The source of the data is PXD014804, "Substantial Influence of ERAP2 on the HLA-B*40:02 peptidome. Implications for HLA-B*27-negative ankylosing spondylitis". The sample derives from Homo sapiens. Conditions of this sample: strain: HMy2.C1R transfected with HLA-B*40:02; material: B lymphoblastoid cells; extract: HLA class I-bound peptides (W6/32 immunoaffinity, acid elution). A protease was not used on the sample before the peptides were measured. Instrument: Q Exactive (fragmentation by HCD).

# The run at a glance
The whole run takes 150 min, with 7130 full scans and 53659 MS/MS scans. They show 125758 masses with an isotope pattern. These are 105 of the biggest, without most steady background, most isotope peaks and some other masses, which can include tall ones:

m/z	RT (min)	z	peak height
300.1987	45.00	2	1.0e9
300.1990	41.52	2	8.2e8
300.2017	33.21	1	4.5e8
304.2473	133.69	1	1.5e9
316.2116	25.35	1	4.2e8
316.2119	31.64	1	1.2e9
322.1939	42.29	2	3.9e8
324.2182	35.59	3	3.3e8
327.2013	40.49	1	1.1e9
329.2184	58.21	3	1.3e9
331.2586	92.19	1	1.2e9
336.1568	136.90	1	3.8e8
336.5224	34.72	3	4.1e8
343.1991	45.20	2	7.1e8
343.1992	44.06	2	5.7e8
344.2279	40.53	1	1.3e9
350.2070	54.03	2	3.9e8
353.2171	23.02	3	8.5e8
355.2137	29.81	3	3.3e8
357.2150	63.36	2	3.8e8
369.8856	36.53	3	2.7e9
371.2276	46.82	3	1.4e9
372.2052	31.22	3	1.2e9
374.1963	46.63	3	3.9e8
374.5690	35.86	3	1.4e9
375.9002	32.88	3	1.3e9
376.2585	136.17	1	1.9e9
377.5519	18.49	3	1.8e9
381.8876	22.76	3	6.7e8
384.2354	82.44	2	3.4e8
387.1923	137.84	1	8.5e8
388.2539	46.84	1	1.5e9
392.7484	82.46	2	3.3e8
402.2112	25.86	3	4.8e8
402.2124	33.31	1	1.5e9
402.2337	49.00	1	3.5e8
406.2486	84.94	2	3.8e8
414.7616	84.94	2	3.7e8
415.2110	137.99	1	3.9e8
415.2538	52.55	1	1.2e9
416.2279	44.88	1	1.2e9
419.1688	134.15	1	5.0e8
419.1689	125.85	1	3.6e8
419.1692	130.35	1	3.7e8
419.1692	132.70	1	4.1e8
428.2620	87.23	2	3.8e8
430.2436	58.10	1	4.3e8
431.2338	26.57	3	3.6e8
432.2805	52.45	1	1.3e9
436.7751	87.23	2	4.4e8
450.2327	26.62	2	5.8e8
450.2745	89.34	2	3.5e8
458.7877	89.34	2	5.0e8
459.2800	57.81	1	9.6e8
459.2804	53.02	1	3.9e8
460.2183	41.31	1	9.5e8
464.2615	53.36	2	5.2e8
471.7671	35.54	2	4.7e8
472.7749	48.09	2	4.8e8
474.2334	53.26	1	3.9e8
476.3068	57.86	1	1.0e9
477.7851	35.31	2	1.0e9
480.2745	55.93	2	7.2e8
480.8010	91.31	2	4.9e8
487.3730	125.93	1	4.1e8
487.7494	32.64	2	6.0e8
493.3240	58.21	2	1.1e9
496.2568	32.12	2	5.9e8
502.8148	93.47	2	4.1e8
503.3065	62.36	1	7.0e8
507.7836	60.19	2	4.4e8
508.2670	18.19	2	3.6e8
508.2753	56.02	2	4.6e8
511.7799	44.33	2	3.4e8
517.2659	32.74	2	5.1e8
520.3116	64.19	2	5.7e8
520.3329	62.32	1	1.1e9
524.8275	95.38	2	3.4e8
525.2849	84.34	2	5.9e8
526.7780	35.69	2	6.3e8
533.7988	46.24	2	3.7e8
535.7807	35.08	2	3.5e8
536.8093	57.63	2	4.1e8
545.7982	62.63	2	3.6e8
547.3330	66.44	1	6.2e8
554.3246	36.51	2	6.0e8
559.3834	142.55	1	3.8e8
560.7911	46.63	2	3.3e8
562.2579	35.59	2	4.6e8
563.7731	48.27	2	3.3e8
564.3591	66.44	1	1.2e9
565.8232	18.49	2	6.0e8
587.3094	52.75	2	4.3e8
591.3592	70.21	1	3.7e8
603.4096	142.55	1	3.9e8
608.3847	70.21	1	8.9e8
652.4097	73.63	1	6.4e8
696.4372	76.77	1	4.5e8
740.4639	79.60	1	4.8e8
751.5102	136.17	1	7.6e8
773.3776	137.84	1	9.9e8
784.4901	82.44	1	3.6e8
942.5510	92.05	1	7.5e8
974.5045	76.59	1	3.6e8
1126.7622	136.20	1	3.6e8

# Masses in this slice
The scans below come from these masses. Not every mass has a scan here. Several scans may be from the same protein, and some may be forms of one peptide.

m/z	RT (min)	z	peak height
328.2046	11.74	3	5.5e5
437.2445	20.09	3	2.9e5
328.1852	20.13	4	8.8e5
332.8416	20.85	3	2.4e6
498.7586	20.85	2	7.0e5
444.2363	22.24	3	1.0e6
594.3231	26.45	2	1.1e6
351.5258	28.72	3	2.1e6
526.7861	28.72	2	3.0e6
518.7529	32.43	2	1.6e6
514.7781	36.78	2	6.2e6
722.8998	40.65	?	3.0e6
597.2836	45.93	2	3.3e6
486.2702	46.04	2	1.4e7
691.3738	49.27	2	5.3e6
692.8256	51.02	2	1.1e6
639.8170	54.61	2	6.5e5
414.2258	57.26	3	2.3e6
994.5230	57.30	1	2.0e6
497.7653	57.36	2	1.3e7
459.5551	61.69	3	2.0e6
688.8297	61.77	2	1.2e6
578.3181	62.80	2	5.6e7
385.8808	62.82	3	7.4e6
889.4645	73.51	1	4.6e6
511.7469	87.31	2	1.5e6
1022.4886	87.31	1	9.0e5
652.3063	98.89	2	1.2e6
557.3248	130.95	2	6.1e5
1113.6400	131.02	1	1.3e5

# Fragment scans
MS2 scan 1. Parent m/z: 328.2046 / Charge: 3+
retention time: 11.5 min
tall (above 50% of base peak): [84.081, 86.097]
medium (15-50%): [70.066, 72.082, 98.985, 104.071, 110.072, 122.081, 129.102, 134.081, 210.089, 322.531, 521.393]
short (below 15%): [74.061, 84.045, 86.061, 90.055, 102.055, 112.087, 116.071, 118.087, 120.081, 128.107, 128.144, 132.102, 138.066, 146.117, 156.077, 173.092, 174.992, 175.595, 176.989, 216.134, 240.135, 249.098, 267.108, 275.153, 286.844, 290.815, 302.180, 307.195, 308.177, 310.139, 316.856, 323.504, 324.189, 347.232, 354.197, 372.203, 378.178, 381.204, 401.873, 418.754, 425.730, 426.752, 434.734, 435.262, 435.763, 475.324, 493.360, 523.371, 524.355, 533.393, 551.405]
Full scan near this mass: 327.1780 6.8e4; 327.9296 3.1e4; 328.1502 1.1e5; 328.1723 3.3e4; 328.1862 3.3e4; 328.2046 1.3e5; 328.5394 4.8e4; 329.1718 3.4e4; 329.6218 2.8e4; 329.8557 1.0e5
Peak assignments: 84.05 [immonium E-H2O] | 84.08 [immonium K-NH3] | 86.10 [immonium L/I] | 102.06 [immonium E] | 110.07 [immonium H] | 132.10 [y1] | 240.14 [b2-H2O] | 322.53 [prec-NH3^3+] | 347.23 [y3] | 378.18 [b3-NH3] | 418.75 [y7-H2O^2+] | 475.32 [y4]
Top hit: KEHLKSKL
Confidence in the match: 75%
Competing matches: none close
Protein: ATP-binding cassette sub-family F member 2 (ABCF2, Q9UG63), if the peptide is right

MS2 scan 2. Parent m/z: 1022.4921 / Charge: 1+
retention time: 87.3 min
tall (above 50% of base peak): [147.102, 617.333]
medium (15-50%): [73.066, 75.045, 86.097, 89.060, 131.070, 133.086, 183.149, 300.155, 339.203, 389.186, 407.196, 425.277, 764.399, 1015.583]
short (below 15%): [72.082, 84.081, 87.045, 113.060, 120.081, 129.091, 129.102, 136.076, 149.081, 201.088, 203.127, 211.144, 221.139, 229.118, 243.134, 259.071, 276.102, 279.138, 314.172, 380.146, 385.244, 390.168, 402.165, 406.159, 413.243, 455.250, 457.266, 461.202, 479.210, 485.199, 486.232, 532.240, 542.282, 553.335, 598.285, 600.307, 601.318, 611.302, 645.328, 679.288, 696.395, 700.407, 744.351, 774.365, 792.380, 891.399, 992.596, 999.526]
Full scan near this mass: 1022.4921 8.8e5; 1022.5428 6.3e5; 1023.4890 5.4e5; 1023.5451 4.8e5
Peak assignments: 86.10 [immonium L/I] | 120.08 [immonium F] | 279.14 [y2] | 339.20 [int(PIQ)] | 389.19 [y3-H2O] | 406.16 [b3] | 407.20 [y3] | 485.20 [b4-H2O] | 553.34 [y5-CH4SO] | 598.29 [b5-H2O] | 600.31 [y5-NH3] | 617.33 [y5] | 700.41 [y6-CH4SO] | 744.35 [b6] | 764.40 [y6] | 891.40 [b7]
Top hit: EEFPIQM[+15.9949]L
Confidence in the match: 99%
Competing matches: none close
Protein: FAD-dependent oxidoreductase domain-containing protein 2 (FOXRED2, Q8IWF2)

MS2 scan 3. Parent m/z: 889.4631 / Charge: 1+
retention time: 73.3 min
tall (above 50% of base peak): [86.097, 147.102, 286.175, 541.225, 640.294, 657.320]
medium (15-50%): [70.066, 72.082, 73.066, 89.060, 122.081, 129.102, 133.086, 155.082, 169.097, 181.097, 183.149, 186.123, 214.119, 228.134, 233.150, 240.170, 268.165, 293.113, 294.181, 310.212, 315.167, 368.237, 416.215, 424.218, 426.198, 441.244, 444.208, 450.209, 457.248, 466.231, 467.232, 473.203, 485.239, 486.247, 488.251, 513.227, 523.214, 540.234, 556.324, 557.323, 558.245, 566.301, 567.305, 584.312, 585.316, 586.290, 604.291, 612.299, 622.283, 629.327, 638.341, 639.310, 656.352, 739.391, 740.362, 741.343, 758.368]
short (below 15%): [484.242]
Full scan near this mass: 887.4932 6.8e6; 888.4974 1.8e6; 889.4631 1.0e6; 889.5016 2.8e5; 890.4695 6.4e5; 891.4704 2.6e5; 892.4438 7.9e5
Peak assignments: 72.08 [immonium V] | 86.10 [immonium L/I] | 228.13 [int(GGL)] | 233.15 [y2] | 315.17 [int(NVT)] | 416.22 [a5] | 426.20 [b5-H2O] | 444.21 [b5] | 541.23 [b6-NH3] | 629.33 [a7] | 639.31 [b7-H2O] | 640.29 [b7-NH3] | 657.32 [b7] | 740.36 [b8-H2O] | 741.34 [b8-NH3] | 758.37 [b8]
Top hit: SEGGLNVTL
Confidence in the match: 50%
Competing matches: VASGENVTL - 45%
Another sequence also explains some of the peaks.
Protein: Poly(rC)-binding protein 3 (PCBP3, P57721), if the peptide is right

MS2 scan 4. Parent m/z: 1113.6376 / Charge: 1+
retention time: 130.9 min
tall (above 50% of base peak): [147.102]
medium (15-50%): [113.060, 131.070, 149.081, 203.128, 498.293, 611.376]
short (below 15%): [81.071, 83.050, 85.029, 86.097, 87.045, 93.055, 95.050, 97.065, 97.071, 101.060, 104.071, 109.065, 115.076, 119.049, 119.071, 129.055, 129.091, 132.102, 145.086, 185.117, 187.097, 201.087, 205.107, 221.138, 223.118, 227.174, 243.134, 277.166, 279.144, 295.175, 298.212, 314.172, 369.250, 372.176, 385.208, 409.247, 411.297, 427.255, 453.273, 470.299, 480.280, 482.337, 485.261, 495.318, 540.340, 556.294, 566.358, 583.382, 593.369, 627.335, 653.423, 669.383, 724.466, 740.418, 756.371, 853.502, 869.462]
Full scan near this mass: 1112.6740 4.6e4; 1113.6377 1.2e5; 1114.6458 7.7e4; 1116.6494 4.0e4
Peak assignments: 86.10 [immonium L/I] | 132.10 [y1] | 201.09 [b2] | 243.13 [y2-H2O] | 298.21 [int(LLA)] | 314.17 [b3] | 372.18 [y3-H2O] | 411.30 [int(LLAI)] | 427.26 [b4] | 470.30 [a5] | 480.28 [b5-H2O] | 485.26 [y4-H2O] | 498.29 [b5] | 583.38 [a6] | 593.37 [b6-H2O] | 611.38 [b6] | 669.38 [y6-H2O] | 724.47 [b7] | 853.50 [b8]
Top hit: AELLAIIEEL
Confidence in the match: 98%
Competing matches: none close
Protein: Cyclin-dependent kinase 2-associated protein 1 (CDK2AP1, O14519)

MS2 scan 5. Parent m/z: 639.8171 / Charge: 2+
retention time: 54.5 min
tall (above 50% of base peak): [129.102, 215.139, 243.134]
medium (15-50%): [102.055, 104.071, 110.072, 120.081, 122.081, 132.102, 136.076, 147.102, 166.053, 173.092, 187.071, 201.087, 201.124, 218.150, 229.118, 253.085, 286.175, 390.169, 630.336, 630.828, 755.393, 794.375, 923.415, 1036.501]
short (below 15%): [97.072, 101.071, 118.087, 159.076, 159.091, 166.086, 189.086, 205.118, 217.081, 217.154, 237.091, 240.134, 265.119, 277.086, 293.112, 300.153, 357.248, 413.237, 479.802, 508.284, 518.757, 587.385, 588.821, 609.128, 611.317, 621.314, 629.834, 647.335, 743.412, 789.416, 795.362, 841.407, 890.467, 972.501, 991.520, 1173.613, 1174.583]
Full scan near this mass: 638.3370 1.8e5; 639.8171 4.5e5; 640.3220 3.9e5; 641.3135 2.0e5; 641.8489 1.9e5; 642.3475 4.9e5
Peak assignments: 102.06 [immonium E] | 201.12 [y2-NH3] | 215.14 [a2] | 218.15 [y2] | 243.13 [b2] | 390.17 [int(LEM[+15.9949])] | 518.76 [y9^2+] | 647.34 [y6] | 794.38 [y7] | 923.42 [y8] | 972.50 [y9-CH4SO] | 1036.50 [y9]
Top hit: LELEM[+15.9949]NSDLKA
Confidence in the match: 99%
Competing matches: none close
Protein: Small ribosomal subunit protein eS7 (RPS7, P62081)

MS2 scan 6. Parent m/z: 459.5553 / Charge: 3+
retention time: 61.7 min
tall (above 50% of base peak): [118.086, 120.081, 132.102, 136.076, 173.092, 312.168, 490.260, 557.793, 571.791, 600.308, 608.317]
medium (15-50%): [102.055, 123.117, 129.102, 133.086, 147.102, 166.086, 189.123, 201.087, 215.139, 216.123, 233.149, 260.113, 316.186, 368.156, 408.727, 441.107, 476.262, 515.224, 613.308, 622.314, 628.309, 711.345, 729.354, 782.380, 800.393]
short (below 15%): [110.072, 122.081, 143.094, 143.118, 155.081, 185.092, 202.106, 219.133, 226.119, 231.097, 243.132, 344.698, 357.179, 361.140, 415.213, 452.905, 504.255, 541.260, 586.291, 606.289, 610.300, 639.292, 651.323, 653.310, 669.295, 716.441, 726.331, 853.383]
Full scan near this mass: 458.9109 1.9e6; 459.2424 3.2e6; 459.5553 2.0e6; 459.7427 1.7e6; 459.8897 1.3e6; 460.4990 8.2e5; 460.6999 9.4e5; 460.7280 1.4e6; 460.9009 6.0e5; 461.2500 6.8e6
Peak assignments: 102.06 [immonium E] | 120.08 [immonium F] | 166.09 [y1] | 173.09 [a2] | 201.09 [b2] | 476.26 [a4] | 504.26 [b4] | 606.29 [b10^2+] | 639.29 [y5] | 651.32 [b5] | 653.31 [y10^2+] | 726.33 [y6] | 853.38 [b7]
Top hit: AERFFSDKETF
Confidence in the match: 99%
Competing matches: none close
Protein: ADP-dependent glucokinase (ADPGK, Q9BRR6)
Likely also present: TEHFLTAV, 2+, precursor 459.24. Ions: 118.09 [y1] | 189.12 [y2] | 231.10 [b2] | 368.16 [b3] | 515.22 [b4] | 628.31 [b5] | 729.35 [b6] | 800.39 [b7]

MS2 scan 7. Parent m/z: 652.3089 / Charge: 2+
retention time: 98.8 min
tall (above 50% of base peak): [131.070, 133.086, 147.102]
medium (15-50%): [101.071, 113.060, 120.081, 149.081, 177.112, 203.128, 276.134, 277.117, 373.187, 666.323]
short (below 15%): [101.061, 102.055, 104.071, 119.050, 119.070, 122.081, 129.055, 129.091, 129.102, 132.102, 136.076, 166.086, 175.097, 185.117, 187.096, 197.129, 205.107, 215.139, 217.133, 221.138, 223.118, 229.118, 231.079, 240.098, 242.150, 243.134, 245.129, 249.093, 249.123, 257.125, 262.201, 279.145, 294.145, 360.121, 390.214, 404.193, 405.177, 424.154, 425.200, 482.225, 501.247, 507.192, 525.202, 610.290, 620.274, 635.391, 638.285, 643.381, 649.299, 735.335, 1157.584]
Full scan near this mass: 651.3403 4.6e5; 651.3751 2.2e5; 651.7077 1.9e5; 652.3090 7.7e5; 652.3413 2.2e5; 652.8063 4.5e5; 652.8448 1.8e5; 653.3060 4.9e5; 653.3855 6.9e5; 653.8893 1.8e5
Peak assignments: 101.07 [immonium Q] | 102.06 [immonium E] | 120.08 [immonium F] | 166.09 [y1] | 249.12 [a2] | 276.13 [y2-H2O] | 277.12 [b2] | 294.15 [y2] | 373.19 [int(PFQ)] | 404.19 [y3-H2O] | 405.18 [y3-NH3] | 424.15 [b3] | 501.25 [int(PFQQ)] | 507.19 [b4-H2O] | 525.20 [b4] | 610.29 [a5] | 620.27 [b5-H2O] | 638.29 [b5] | 649.30 [y5-NH3] | 666.32 [y5] | 735.34 [b6]
Top hit: FEM[+15.9949]TLPFQQF
Confidence in the match: 90%
Competing matches: none close
Protein: Ectonucleoside triphosphate diphosphohydrolase 1 (ENTPD1, P49961)

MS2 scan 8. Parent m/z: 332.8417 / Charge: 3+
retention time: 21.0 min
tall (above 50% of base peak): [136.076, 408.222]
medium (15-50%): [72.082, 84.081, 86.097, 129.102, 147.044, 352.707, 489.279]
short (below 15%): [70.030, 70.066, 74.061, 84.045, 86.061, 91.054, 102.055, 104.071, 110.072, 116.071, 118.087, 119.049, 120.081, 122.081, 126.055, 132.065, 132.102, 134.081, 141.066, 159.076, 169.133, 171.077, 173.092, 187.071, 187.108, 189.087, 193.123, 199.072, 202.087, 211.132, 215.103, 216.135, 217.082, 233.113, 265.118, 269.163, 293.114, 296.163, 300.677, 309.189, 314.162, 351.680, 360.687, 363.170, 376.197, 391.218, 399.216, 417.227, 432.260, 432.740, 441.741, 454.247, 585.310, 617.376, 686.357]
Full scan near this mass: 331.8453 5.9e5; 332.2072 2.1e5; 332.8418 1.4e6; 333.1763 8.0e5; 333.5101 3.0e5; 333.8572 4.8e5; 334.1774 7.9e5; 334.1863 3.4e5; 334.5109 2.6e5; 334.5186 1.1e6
Peak assignments: 84.05 [immonium E-H2O] | 84.08 [immonium K-NH3] | 86.10 [immonium L/I] | 102.06 [immonium E] | 132.10 [y1] | 136.08 [immonium Y] | 189.09 [int(ES-CO)] | 199.07 [int(ES-H2O)] | 216.14 [int(SK)] | 217.08 [int(ES)] | 265.12 [a2] | 293.11 [b2] | 300.68 [y6-NH3^2+] | 309.19 [y6^2+] | 352.71 [y7^2+] | 408.22 [y8-H2O^2+] | 417.23 [y8^2+] | 432.26 [y4] | 489.28 [y5] | 617.38 [y6]
Top hit: YESKGSRGL
Confidence in the match: 99%
Competing matches: none close
Protein: FAD-dependent oxidoreductase domain-containing protein 2 (FOXRED2, Q8IWF2)

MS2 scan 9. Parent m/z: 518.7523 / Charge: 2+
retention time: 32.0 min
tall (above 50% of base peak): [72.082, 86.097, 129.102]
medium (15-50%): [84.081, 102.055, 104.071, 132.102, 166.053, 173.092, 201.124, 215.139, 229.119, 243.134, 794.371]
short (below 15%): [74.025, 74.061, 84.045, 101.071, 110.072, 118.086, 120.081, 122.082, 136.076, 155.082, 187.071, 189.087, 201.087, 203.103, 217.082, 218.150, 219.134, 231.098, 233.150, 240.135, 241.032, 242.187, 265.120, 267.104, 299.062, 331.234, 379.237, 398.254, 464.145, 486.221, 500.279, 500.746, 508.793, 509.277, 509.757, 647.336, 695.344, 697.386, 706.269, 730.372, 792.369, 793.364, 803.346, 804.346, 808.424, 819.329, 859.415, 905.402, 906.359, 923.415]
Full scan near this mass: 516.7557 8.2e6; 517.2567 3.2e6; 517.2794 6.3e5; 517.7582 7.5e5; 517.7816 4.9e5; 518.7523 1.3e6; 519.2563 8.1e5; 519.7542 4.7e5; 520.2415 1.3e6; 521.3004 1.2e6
Against scan 5, this peptide measures about 242.13 Da lighter. Shared peaks include that scan's b2, y2, y6, y7 and y8.
Peak assignments: 84.05 [immonium E-H2O] | 84.08 [immonium K-NH3] | 86.10 [immonium L/I] | 102.06 [immonium E] | 201.12 [y2-NH3] | 215.14 [a2] | 218.15 [y2] | 243.13 [b2] | 331.23 [y3] | 464.15 [int(M[+15.9949]NSD)] | 647.34 [y6] | 706.27 [b6] | 730.37 [y7-CH4SO] | 794.37 [y7] | 859.42 [y8-CH4SO] | 905.40 [y8-H2O] | 923.42 [y8]
Top hit: LEM[+15.9949]NSDLKA
Confidence in the match: 99%
Competing matches: none close
Protein: Small ribosomal subunit protein eS7 (RPS7, P62081)

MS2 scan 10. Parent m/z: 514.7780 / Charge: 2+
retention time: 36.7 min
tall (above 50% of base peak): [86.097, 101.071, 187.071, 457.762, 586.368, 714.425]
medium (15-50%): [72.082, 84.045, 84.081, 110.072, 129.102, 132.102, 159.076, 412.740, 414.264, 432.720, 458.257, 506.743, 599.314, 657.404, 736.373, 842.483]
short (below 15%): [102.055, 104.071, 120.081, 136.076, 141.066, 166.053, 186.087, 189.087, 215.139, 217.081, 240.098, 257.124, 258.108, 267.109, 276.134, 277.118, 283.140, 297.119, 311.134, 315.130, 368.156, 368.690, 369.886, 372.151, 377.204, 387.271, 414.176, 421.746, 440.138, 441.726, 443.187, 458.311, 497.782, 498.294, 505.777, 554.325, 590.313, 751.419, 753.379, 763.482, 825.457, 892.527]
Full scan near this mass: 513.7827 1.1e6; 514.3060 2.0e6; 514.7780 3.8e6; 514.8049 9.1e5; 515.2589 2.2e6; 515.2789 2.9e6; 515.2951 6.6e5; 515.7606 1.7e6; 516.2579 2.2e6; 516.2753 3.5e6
Peak assignments: 72.08 [immonium V] | 84.05 [immonium E-H2O] | 86.10 [immonium L/I] | 101.07 [immonium Q] | 102.06 [immonium E] | 132.10 [y1] | 159.08 [a2] | 186.09 [int(QG)] | 187.07 [b2] | 240.10 [int(EQ-H2O)] | 257.12 [int(QGA)] | 258.11 [int(EQ)] | 297.12 [b3-H2O] | 315.13 [b3] | 372.15 [b4] | 387.27 [y3] | 421.75 [y9^2+] | 443.19 [b5] | 458.31 [y4] | 505.78 [prec-H2O^2+] | 586.37 [y6] | 657.40 [y7] | 714.43 [y8] | 825.46 [y9-NH3] | 842.48 [y9]
Top hit: GEQGAAGARVL
Confidence in the match: 99%
Competing matches: none close
Protein: N-acetylglucosamine-6-phosphate deacetylase (AMDHD2, Q9Y303)

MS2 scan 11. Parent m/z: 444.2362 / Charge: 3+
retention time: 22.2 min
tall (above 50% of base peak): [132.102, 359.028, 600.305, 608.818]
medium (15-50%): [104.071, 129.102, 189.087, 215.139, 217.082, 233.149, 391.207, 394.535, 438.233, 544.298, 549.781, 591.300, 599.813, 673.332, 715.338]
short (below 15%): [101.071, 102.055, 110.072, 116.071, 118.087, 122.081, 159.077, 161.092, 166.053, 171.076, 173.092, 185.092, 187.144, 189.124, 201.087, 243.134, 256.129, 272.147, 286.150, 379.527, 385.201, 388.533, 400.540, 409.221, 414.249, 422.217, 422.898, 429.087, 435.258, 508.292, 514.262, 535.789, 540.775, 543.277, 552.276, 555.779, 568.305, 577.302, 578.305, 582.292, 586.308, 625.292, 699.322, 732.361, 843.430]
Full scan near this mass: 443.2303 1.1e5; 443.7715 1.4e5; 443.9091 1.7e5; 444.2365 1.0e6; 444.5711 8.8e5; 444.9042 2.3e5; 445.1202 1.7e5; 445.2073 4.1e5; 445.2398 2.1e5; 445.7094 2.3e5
Peak assignments: 102.06 [immonium E] | 132.10 [y1] | 215.14 [y2-H2O] | 233.15 [y2] | 256.13 [int(PSA)] | 272.15 [b4^2+] | 286.15 [b2] | 414.25 [b3] | 422.22 [b7^2+] | 438.23 [prec-H2O^3+] | 514.26 [b9^2+] | 540.78 [b10-H2O^2+] | 549.78 [b10^2+] | 582.29 [b5-H2O] | 591.30 [b11-H2O^2+] | 600.31 [b5] | 715.34 [b6] | 843.43 [b7]
Top hit: REKEGDKPSATI
Confidence in the match: 98%
Competing matches: none close
Protein: Ornithine decarboxylase antizyme 1 (OAZ1, P54368)

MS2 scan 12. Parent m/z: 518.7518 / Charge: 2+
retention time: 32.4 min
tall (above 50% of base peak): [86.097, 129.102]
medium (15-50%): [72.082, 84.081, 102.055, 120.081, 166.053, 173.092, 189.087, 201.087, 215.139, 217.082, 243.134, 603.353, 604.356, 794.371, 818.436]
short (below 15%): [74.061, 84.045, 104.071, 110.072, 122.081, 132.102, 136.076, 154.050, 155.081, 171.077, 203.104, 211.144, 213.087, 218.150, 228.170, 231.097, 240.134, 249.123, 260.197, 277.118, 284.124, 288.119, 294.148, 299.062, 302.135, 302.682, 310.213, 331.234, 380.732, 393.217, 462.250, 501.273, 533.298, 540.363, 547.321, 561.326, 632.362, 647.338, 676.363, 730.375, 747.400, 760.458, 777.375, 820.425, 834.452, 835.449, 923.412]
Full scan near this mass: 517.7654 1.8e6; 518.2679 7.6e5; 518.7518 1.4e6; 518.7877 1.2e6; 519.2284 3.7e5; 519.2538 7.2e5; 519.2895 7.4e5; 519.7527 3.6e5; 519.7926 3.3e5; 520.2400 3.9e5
The same precursor as scan 9 and at about the same time. Shared peaks include scan 9's b2, y2, y3, y6, y7 and y8.
Peak assignments: 84.05 [immonium E-H2O] | 84.08 [immonium K-NH3] | 86.10 [immonium L/I] | 102.06 [immonium E] | 215.14 [a2] | 218.15 [y2] | 243.13 [b2] | 331.23 [y3] | 533.30 [y5] | 647.34 [y6] | 730.38 [y7-CH4SO] | 794.37 [y7] | 923.41 [y8]
Top hit: LEM[+15.9949]NSDLKA
Confidence in the match: 99%
Competing matches: none close
Protein: Small ribosomal subunit protein eS7 (RPS7, P62081)

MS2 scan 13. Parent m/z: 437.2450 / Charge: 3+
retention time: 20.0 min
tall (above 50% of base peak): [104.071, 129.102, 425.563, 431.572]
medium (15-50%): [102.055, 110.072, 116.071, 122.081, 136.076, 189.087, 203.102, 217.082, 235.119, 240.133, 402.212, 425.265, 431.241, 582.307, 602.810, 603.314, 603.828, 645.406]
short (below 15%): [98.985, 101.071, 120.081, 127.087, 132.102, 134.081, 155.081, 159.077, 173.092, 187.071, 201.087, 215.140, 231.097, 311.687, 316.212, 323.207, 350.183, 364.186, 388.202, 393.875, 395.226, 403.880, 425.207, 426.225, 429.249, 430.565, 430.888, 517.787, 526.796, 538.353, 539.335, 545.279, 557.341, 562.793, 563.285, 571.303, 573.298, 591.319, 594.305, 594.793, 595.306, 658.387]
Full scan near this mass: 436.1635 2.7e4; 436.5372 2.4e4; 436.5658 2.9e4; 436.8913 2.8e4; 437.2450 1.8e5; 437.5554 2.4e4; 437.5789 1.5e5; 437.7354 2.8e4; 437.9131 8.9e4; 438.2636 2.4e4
Peak assignments: 101.07 [immonium Q] | 102.06 [immonium E] | 110.07 [immonium H] | 132.10 [y1] | 240.13 [b2-H2O] | 425.27 [y3] | 431.24 [prec-H2O^3+] | 431.57 [prec-NH3^3+] | 517.79 [y8-H2O^2+] | 526.80 [y8^2+] | 538.35 [y4] | 582.31 [y9-H2O^2+] | 591.32 [y9^2+]
Top hit: KEKQEEIHRI
Confidence in the match: 99%
Competing matches: none close
Protein: Centrosomal protein of 152 kDa (CEP152, O94986)

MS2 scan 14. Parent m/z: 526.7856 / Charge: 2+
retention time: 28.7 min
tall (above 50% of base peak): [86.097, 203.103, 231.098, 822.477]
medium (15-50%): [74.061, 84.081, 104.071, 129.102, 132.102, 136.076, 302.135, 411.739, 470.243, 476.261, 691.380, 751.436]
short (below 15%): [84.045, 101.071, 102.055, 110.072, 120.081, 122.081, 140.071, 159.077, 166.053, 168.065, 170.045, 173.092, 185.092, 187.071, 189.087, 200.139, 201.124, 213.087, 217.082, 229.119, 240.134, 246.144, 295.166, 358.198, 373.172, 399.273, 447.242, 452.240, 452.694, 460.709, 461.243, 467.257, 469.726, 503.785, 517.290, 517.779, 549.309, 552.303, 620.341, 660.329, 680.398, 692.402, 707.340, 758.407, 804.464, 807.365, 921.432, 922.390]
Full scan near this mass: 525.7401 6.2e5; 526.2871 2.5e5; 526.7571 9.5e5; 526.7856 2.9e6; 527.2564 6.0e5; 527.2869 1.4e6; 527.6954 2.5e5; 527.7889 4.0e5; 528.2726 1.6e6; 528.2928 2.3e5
Peak assignments: 74.06 [a1] | 84.05 [immonium E-H2O] | 84.08 [immonium K-NH3] | 86.10 [immonium L/I] | 102.06 [immonium E] | 132.10 [y1] | 136.08 [immonium Y] | 200.14 [int(AK)] | 203.10 [a2] | 213.09 [b2-H2O] | 231.10 [b2] | 295.17 [y2] | 302.14 [b3] | 373.17 [b4] | 399.27 [int(AAKK)] | 411.74 [y7^2+] | 461.24 [b8^2+] | 467.26 [y8-H2O^2+] | 476.26 [y8^2+] | 517.78 [prec-H2O^2+] | 552.30 [y4] | 680.40 [y5] | 751.44 [y6] | 758.41 [b7] | 804.46 [y7-H2O] | 822.48 [y7]
Top hit: TEAAKKEYL
Confidence in the match: 99%
Competing matches: none close
Protein: TOX high mobility group box family member 4 (TOX4, O94842) (or a close relative)

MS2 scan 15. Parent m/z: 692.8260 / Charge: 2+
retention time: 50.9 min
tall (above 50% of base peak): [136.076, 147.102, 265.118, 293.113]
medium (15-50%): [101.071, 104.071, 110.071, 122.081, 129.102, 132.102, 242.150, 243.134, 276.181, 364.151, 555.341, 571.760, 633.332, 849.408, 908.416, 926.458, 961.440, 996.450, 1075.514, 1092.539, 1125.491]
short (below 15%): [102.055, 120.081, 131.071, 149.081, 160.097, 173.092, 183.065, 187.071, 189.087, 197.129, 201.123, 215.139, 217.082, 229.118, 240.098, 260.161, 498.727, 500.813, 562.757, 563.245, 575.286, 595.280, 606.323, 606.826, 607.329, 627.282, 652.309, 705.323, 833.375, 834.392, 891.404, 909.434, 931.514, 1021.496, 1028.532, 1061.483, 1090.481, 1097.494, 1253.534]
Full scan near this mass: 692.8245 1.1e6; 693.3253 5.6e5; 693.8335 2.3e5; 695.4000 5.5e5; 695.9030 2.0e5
Peak assignments: 101.07 [immonium Q] | 102.06 [immonium E] | 132.10 [y1] | 136.08 [immonium Y] | 189.09 [int(SE-CO)] | 217.08 [int(SE)] | 242.15 [y2-H2O] | 243.13 [y2-NH3] | 260.16 [y2] | 265.12 [a2] | 293.11 [b2] | 364.15 [b3] | 498.73 [b8^2+] | 563.25 [b9^2+] | 627.28 [b10^2+] | 633.33 [b5] | 849.41 [b7] | 908.42 [y7] | 996.45 [b8] | 1021.50 [y8] | 1028.53 [y9-CH4SO] | 1075.51 [y9-NH3] | 1092.54 [y9] | 1097.49 [a9] | 1125.49 [b9] | 1253.53 [b10]
Top hit: YEAIRSEM[+15.9949]EQL
Confidence in the match: 99%
Competing matches: none close
Protein: Protein bicaudal D homolog 2 (BICD2, Q8TD16)

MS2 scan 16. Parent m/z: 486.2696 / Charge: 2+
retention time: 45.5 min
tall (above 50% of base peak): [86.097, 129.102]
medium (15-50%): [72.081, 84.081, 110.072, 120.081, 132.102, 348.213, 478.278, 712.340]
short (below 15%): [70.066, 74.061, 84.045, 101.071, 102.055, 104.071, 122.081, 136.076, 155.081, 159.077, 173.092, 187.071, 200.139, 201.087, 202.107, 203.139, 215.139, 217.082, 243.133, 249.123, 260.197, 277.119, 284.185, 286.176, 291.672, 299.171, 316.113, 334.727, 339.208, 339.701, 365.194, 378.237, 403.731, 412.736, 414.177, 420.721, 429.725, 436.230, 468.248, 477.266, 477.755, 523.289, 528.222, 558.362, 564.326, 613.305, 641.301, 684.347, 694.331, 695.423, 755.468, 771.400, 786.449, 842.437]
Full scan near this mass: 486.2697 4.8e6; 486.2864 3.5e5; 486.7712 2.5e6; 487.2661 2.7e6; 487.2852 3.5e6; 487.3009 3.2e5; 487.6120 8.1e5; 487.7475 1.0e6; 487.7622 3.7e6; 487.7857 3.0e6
Peak assignments: 84.05 [immonium E-H2O] | 84.08 [immonium K-NH3] | 86.10 [immonium L/I] | 102.06 [immonium E] | 110.07 [immonium H] | 120.08 [immonium F] | 132.10 [y1] | 200.14 [int(AK)] | 249.12 [a2] | 260.20 [y2] | 277.12 [b2] | 299.17 [int(GGLA)] | 339.70 [y7-NH3^2+] | 348.21 [y7^2+] | 365.19 [int(HGGL)] | 403.73 [y8-H2O^2+] | 412.74 [y8^2+] | 414.18 [b3] | 420.72 [b8^2+] | 477.27 [prec-H2O^2+] | 477.76 [prec-NH3^2+] | 528.22 [b5] | 558.36 [y6] | 613.31 [a6] | 641.30 [b6] | 684.35 [a7] | 694.33 [b7-H2O] | 695.42 [y7] | 712.34 [b7]
Top hit: FEHGGLAKL
Confidence in the match: 99%
Competing matches: none close
Protein: Protein bicaudal D homolog 2 (BICD2, Q8TD16)

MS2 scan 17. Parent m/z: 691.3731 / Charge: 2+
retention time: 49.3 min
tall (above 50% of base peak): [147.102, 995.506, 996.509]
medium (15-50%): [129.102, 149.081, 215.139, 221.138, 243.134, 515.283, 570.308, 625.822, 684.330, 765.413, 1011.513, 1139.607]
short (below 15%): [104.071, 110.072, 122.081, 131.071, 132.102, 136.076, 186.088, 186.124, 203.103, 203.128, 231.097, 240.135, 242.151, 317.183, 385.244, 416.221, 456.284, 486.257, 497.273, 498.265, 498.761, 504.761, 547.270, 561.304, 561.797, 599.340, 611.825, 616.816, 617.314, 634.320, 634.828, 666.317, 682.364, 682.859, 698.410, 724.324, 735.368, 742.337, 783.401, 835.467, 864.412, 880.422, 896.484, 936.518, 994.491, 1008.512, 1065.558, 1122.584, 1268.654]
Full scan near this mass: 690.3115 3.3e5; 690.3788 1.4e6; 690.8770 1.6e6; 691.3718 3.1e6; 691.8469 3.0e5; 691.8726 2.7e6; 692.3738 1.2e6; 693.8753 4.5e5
Peak assignments: 110.07 [immonium H] | 132.10 [y1] | 215.14 [a2] | 242.15 [y2-H2O] | 243.13 [b2] | 317.18 [y3] | 456.28 [int(KDLV)] | 486.26 [b4] | 547.27 [y5] | 561.30 [y10-H2O^2+] | 561.80 [b10^2+] | 570.31 [y10^2+] | 599.34 [b5] | 616.82 [b11-H2O^2+] | 617.31 [b11-NH3^2+] | 625.82 [b11^2+] | 634.83 [y11^2+] | 666.32 [y6-H2O] | 682.36 [prec-H2O^2+] | 682.86 [prec-NH3^2+] | 684.33 [y6] | 698.41 [b6] | 783.40 [y7] | 835.47 [b7] | 896.48 [y8] | 936.52 [b8] | 994.49 [y9-NH3] | 1011.51 [y9] | 1065.56 [b9] | 1122.58 [b10] | 1139.61 [y10] | 1268.65 [y11]
Top hit: IEKDLVHTEGQL
Confidence in the match: 99%
Competing matches: none close
Protein: Intraflagellar transport protein 25 homolog (IFT25, Q9Y547)

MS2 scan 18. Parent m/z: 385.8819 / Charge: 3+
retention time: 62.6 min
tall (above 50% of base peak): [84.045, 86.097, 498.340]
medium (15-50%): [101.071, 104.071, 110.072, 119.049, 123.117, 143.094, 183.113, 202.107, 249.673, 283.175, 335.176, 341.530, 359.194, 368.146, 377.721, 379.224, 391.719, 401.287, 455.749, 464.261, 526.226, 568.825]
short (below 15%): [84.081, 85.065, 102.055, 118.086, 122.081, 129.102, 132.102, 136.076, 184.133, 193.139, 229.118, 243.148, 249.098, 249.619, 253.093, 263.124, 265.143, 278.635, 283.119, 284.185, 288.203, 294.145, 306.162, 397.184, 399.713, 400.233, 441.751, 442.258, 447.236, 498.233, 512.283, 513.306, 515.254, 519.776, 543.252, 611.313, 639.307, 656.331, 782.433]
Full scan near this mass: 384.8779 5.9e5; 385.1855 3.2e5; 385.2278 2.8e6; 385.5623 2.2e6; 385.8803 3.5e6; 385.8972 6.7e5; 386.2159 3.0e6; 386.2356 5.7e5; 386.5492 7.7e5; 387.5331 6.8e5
Peak assignments: 84.05 [immonium Q-NH3] | 86.10 [immonium L/I] | 101.07 [immonium Q] | 110.07 [immonium H] | 118.09 [y1] | 229.12 [y2-NH3] | 253.09 [b2] | 278.64 [b4^2+] | 335.18 [b5^2+] | 391.72 [b6^2+] | 447.24 [b7-NH3^2+] | 455.75 [b7^2+] | 519.78 [b8^2+] | 782.43 [b6]
Top hit: HDFRLIQQV
Confidence in the match: 99%
Competing matches: none close
Protein: ATP-binding cassette sub-family F member 2 (ABCF2, Q9UG63)

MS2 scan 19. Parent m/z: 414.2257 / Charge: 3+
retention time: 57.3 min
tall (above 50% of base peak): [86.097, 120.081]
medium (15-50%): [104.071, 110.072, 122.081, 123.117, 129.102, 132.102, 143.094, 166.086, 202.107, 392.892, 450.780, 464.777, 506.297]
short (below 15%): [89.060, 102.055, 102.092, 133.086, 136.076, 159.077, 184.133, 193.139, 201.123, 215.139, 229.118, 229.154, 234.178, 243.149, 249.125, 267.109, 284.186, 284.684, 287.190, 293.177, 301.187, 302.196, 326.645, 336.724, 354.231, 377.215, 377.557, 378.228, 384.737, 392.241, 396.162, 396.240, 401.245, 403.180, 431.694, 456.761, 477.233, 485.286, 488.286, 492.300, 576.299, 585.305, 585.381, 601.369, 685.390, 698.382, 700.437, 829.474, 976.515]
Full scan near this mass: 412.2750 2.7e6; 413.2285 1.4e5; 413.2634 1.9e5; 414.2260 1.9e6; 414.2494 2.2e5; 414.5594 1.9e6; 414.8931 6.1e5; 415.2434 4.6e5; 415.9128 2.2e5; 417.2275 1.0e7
Peak assignments: none
Top hit: unidentified

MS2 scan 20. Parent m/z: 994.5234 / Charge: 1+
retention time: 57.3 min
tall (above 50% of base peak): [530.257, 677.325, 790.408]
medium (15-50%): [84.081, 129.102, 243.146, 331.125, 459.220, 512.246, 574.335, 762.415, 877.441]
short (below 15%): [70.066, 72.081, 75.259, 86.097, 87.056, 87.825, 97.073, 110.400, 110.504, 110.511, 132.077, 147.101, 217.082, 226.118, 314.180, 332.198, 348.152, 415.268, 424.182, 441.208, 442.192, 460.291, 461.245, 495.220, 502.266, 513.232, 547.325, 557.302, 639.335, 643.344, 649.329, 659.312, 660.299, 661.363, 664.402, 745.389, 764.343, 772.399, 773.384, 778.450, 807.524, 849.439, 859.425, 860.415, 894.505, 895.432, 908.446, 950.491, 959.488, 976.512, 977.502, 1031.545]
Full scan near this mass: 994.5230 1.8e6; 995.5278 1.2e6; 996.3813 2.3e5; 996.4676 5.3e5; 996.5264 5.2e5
Peak assignments: 72.08 [immonium V] | 84.08 [immonium K-NH3] | 86.10 [immonium L/I] | 87.06 [immonium N] | 217.08 [b2] | 243.15 [int(NK)] | 314.18 [int(NKA)] | 331.13 [b3] | 332.20 [int(AFI)] | 441.21 [b4-H2O] | 442.19 [b4-NH3] | 459.22 [b4] | 460.29 [int(KAFI)] | 512.25 [b5-H2O] | 513.23 [b5-NH3] | 530.26 [b5] | 649.33 [a6] | 659.31 [b6-H2O] | 660.30 [b6-NH3] | 664.40 [y6] | 677.33 [b6] | 762.42 [a7] | 772.40 [b7-H2O] | 773.38 [b7-NH3] | 778.45 [y7] | 790.41 [b7] | 859.43 [b8-H2O] | 860.42 [b8-NH3] | 877.44 [b8] | 976.51 [prec-H2O] | 977.50 [prec-NH3]
Top hit: SENKAFISV
Confidence in the match: 99%
Competing matches: none close
Protein: Serine incorporator 1 (SERINC1, Q9NRX5)

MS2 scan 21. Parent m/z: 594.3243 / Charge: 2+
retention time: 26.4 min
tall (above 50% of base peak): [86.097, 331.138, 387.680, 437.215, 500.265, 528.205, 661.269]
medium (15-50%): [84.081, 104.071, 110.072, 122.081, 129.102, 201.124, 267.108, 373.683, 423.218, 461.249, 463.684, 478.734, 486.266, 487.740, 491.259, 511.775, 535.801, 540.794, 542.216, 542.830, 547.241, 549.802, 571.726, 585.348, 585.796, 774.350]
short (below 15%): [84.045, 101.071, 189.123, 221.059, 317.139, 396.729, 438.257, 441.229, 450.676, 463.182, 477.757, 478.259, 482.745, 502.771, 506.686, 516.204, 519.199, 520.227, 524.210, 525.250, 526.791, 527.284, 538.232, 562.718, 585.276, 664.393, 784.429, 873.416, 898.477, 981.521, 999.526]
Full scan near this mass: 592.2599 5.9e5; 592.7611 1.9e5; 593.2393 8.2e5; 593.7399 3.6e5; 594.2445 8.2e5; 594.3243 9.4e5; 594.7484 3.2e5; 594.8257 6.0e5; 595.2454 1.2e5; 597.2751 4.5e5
Peak assignments: 84.05 [immonium E-H2O] | 84.08 [immonium K-NH3] | 86.10 [immonium L/I] | 101.07 [immonium Q] | 189.12 [y2] | 441.23 [b7-NH3^2+] | 491.26 [b8-H2O^2+] | 500.27 [b8^2+] | 540.79 [b9-H2O^2+] | 549.80 [b9^2+] | 784.43 [b6] | 898.48 [b7] | 981.52 [b8-H2O] | 999.53 [b8]
Top hit: KERELQNTVA
Confidence in the match: 70%
Competing matches: none close
Protein: Secretory carrier-associated membrane protein 2 (SCAMP2, O15127), if the peptide is right

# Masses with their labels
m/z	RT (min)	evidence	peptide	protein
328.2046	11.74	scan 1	KEHLKSKL (uncertain)	ABCF2, if the peptide is right
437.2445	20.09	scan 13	KEKQEEIHRI	CEP152
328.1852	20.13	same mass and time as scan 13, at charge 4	KEKQEEIHRI	CEP152
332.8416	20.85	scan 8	YESKGSRGL	FOXRED2
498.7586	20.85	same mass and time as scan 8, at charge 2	YESKGSRGL	FOXRED2
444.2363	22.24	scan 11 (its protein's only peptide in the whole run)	REKEGDKPSATI	OAZ1 (rests on one peptide)
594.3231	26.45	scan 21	KERELQNTVA (uncertain)	SCAMP2, if the peptide is right
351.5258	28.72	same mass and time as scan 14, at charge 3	TEAAKKEYL	TOX4 (or a close relative)
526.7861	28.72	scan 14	TEAAKKEYL	TOX4 (or a close relative)
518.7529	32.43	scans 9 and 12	LEM[+15.9949]NSDLKA	RPS7
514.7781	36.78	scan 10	GEQGAAGARVL	AMDHD2
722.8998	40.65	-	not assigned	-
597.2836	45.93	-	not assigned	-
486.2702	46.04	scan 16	FEHGGLAKL	BICD2
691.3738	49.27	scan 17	IEKDLVHTEGQL	IFT25
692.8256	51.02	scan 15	YEAIRSEM[+15.9949]EQL	BICD2
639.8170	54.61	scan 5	LELEM[+15.9949]NSDLKA	RPS7
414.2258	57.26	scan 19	not assigned	-
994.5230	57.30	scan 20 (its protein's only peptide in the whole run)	SENKAFISV	SERINC1 (rests on one peptide)
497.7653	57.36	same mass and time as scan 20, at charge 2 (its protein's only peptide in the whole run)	SENKAFISV	SERINC1 (rests on one peptide)
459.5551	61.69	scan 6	AERFFSDKETF	ADPGK
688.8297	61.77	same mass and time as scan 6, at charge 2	AERFFSDKETF	ADPGK
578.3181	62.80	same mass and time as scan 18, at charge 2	HDFRLIQQV	ABCF2
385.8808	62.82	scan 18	HDFRLIQQV	ABCF2
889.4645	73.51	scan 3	SEGGLNVTL (uncertain)	PCBP3, if the peptide is right
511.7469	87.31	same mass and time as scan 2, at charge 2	EEFPIQM[+15.9949]L	FOXRED2
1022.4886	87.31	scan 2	EEFPIQM[+15.9949]L	FOXRED2
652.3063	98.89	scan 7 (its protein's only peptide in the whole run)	FEM[+15.9949]TLPFQQF	ENTPD1 (rests on one peptide)
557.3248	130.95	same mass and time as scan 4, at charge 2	AELLAIIEEL	CDK2AP1
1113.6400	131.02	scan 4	AELLAIIEEL	CDK2AP1

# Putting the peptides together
- Scans 2 and 8: 2 peptides of FAD-dependent oxidoreductase domain-containing protein 2 (FOXRED2, Q8IWF2). These scans cover residues 371-379 and 470-477 of its 684 residues.
- Scans 5, 9 and 12: 2 peptides of Small ribosomal subunit protein eS7 (RPS7, P62081). These scans cover residues 28-38 of its 194 residues.
- Scans 15 and 16: 2 peptides of Protein bicaudal D homolog 2 (BICD2, Q8TD16). These scans cover residues 68-78 and 303-311 of its 824 residues.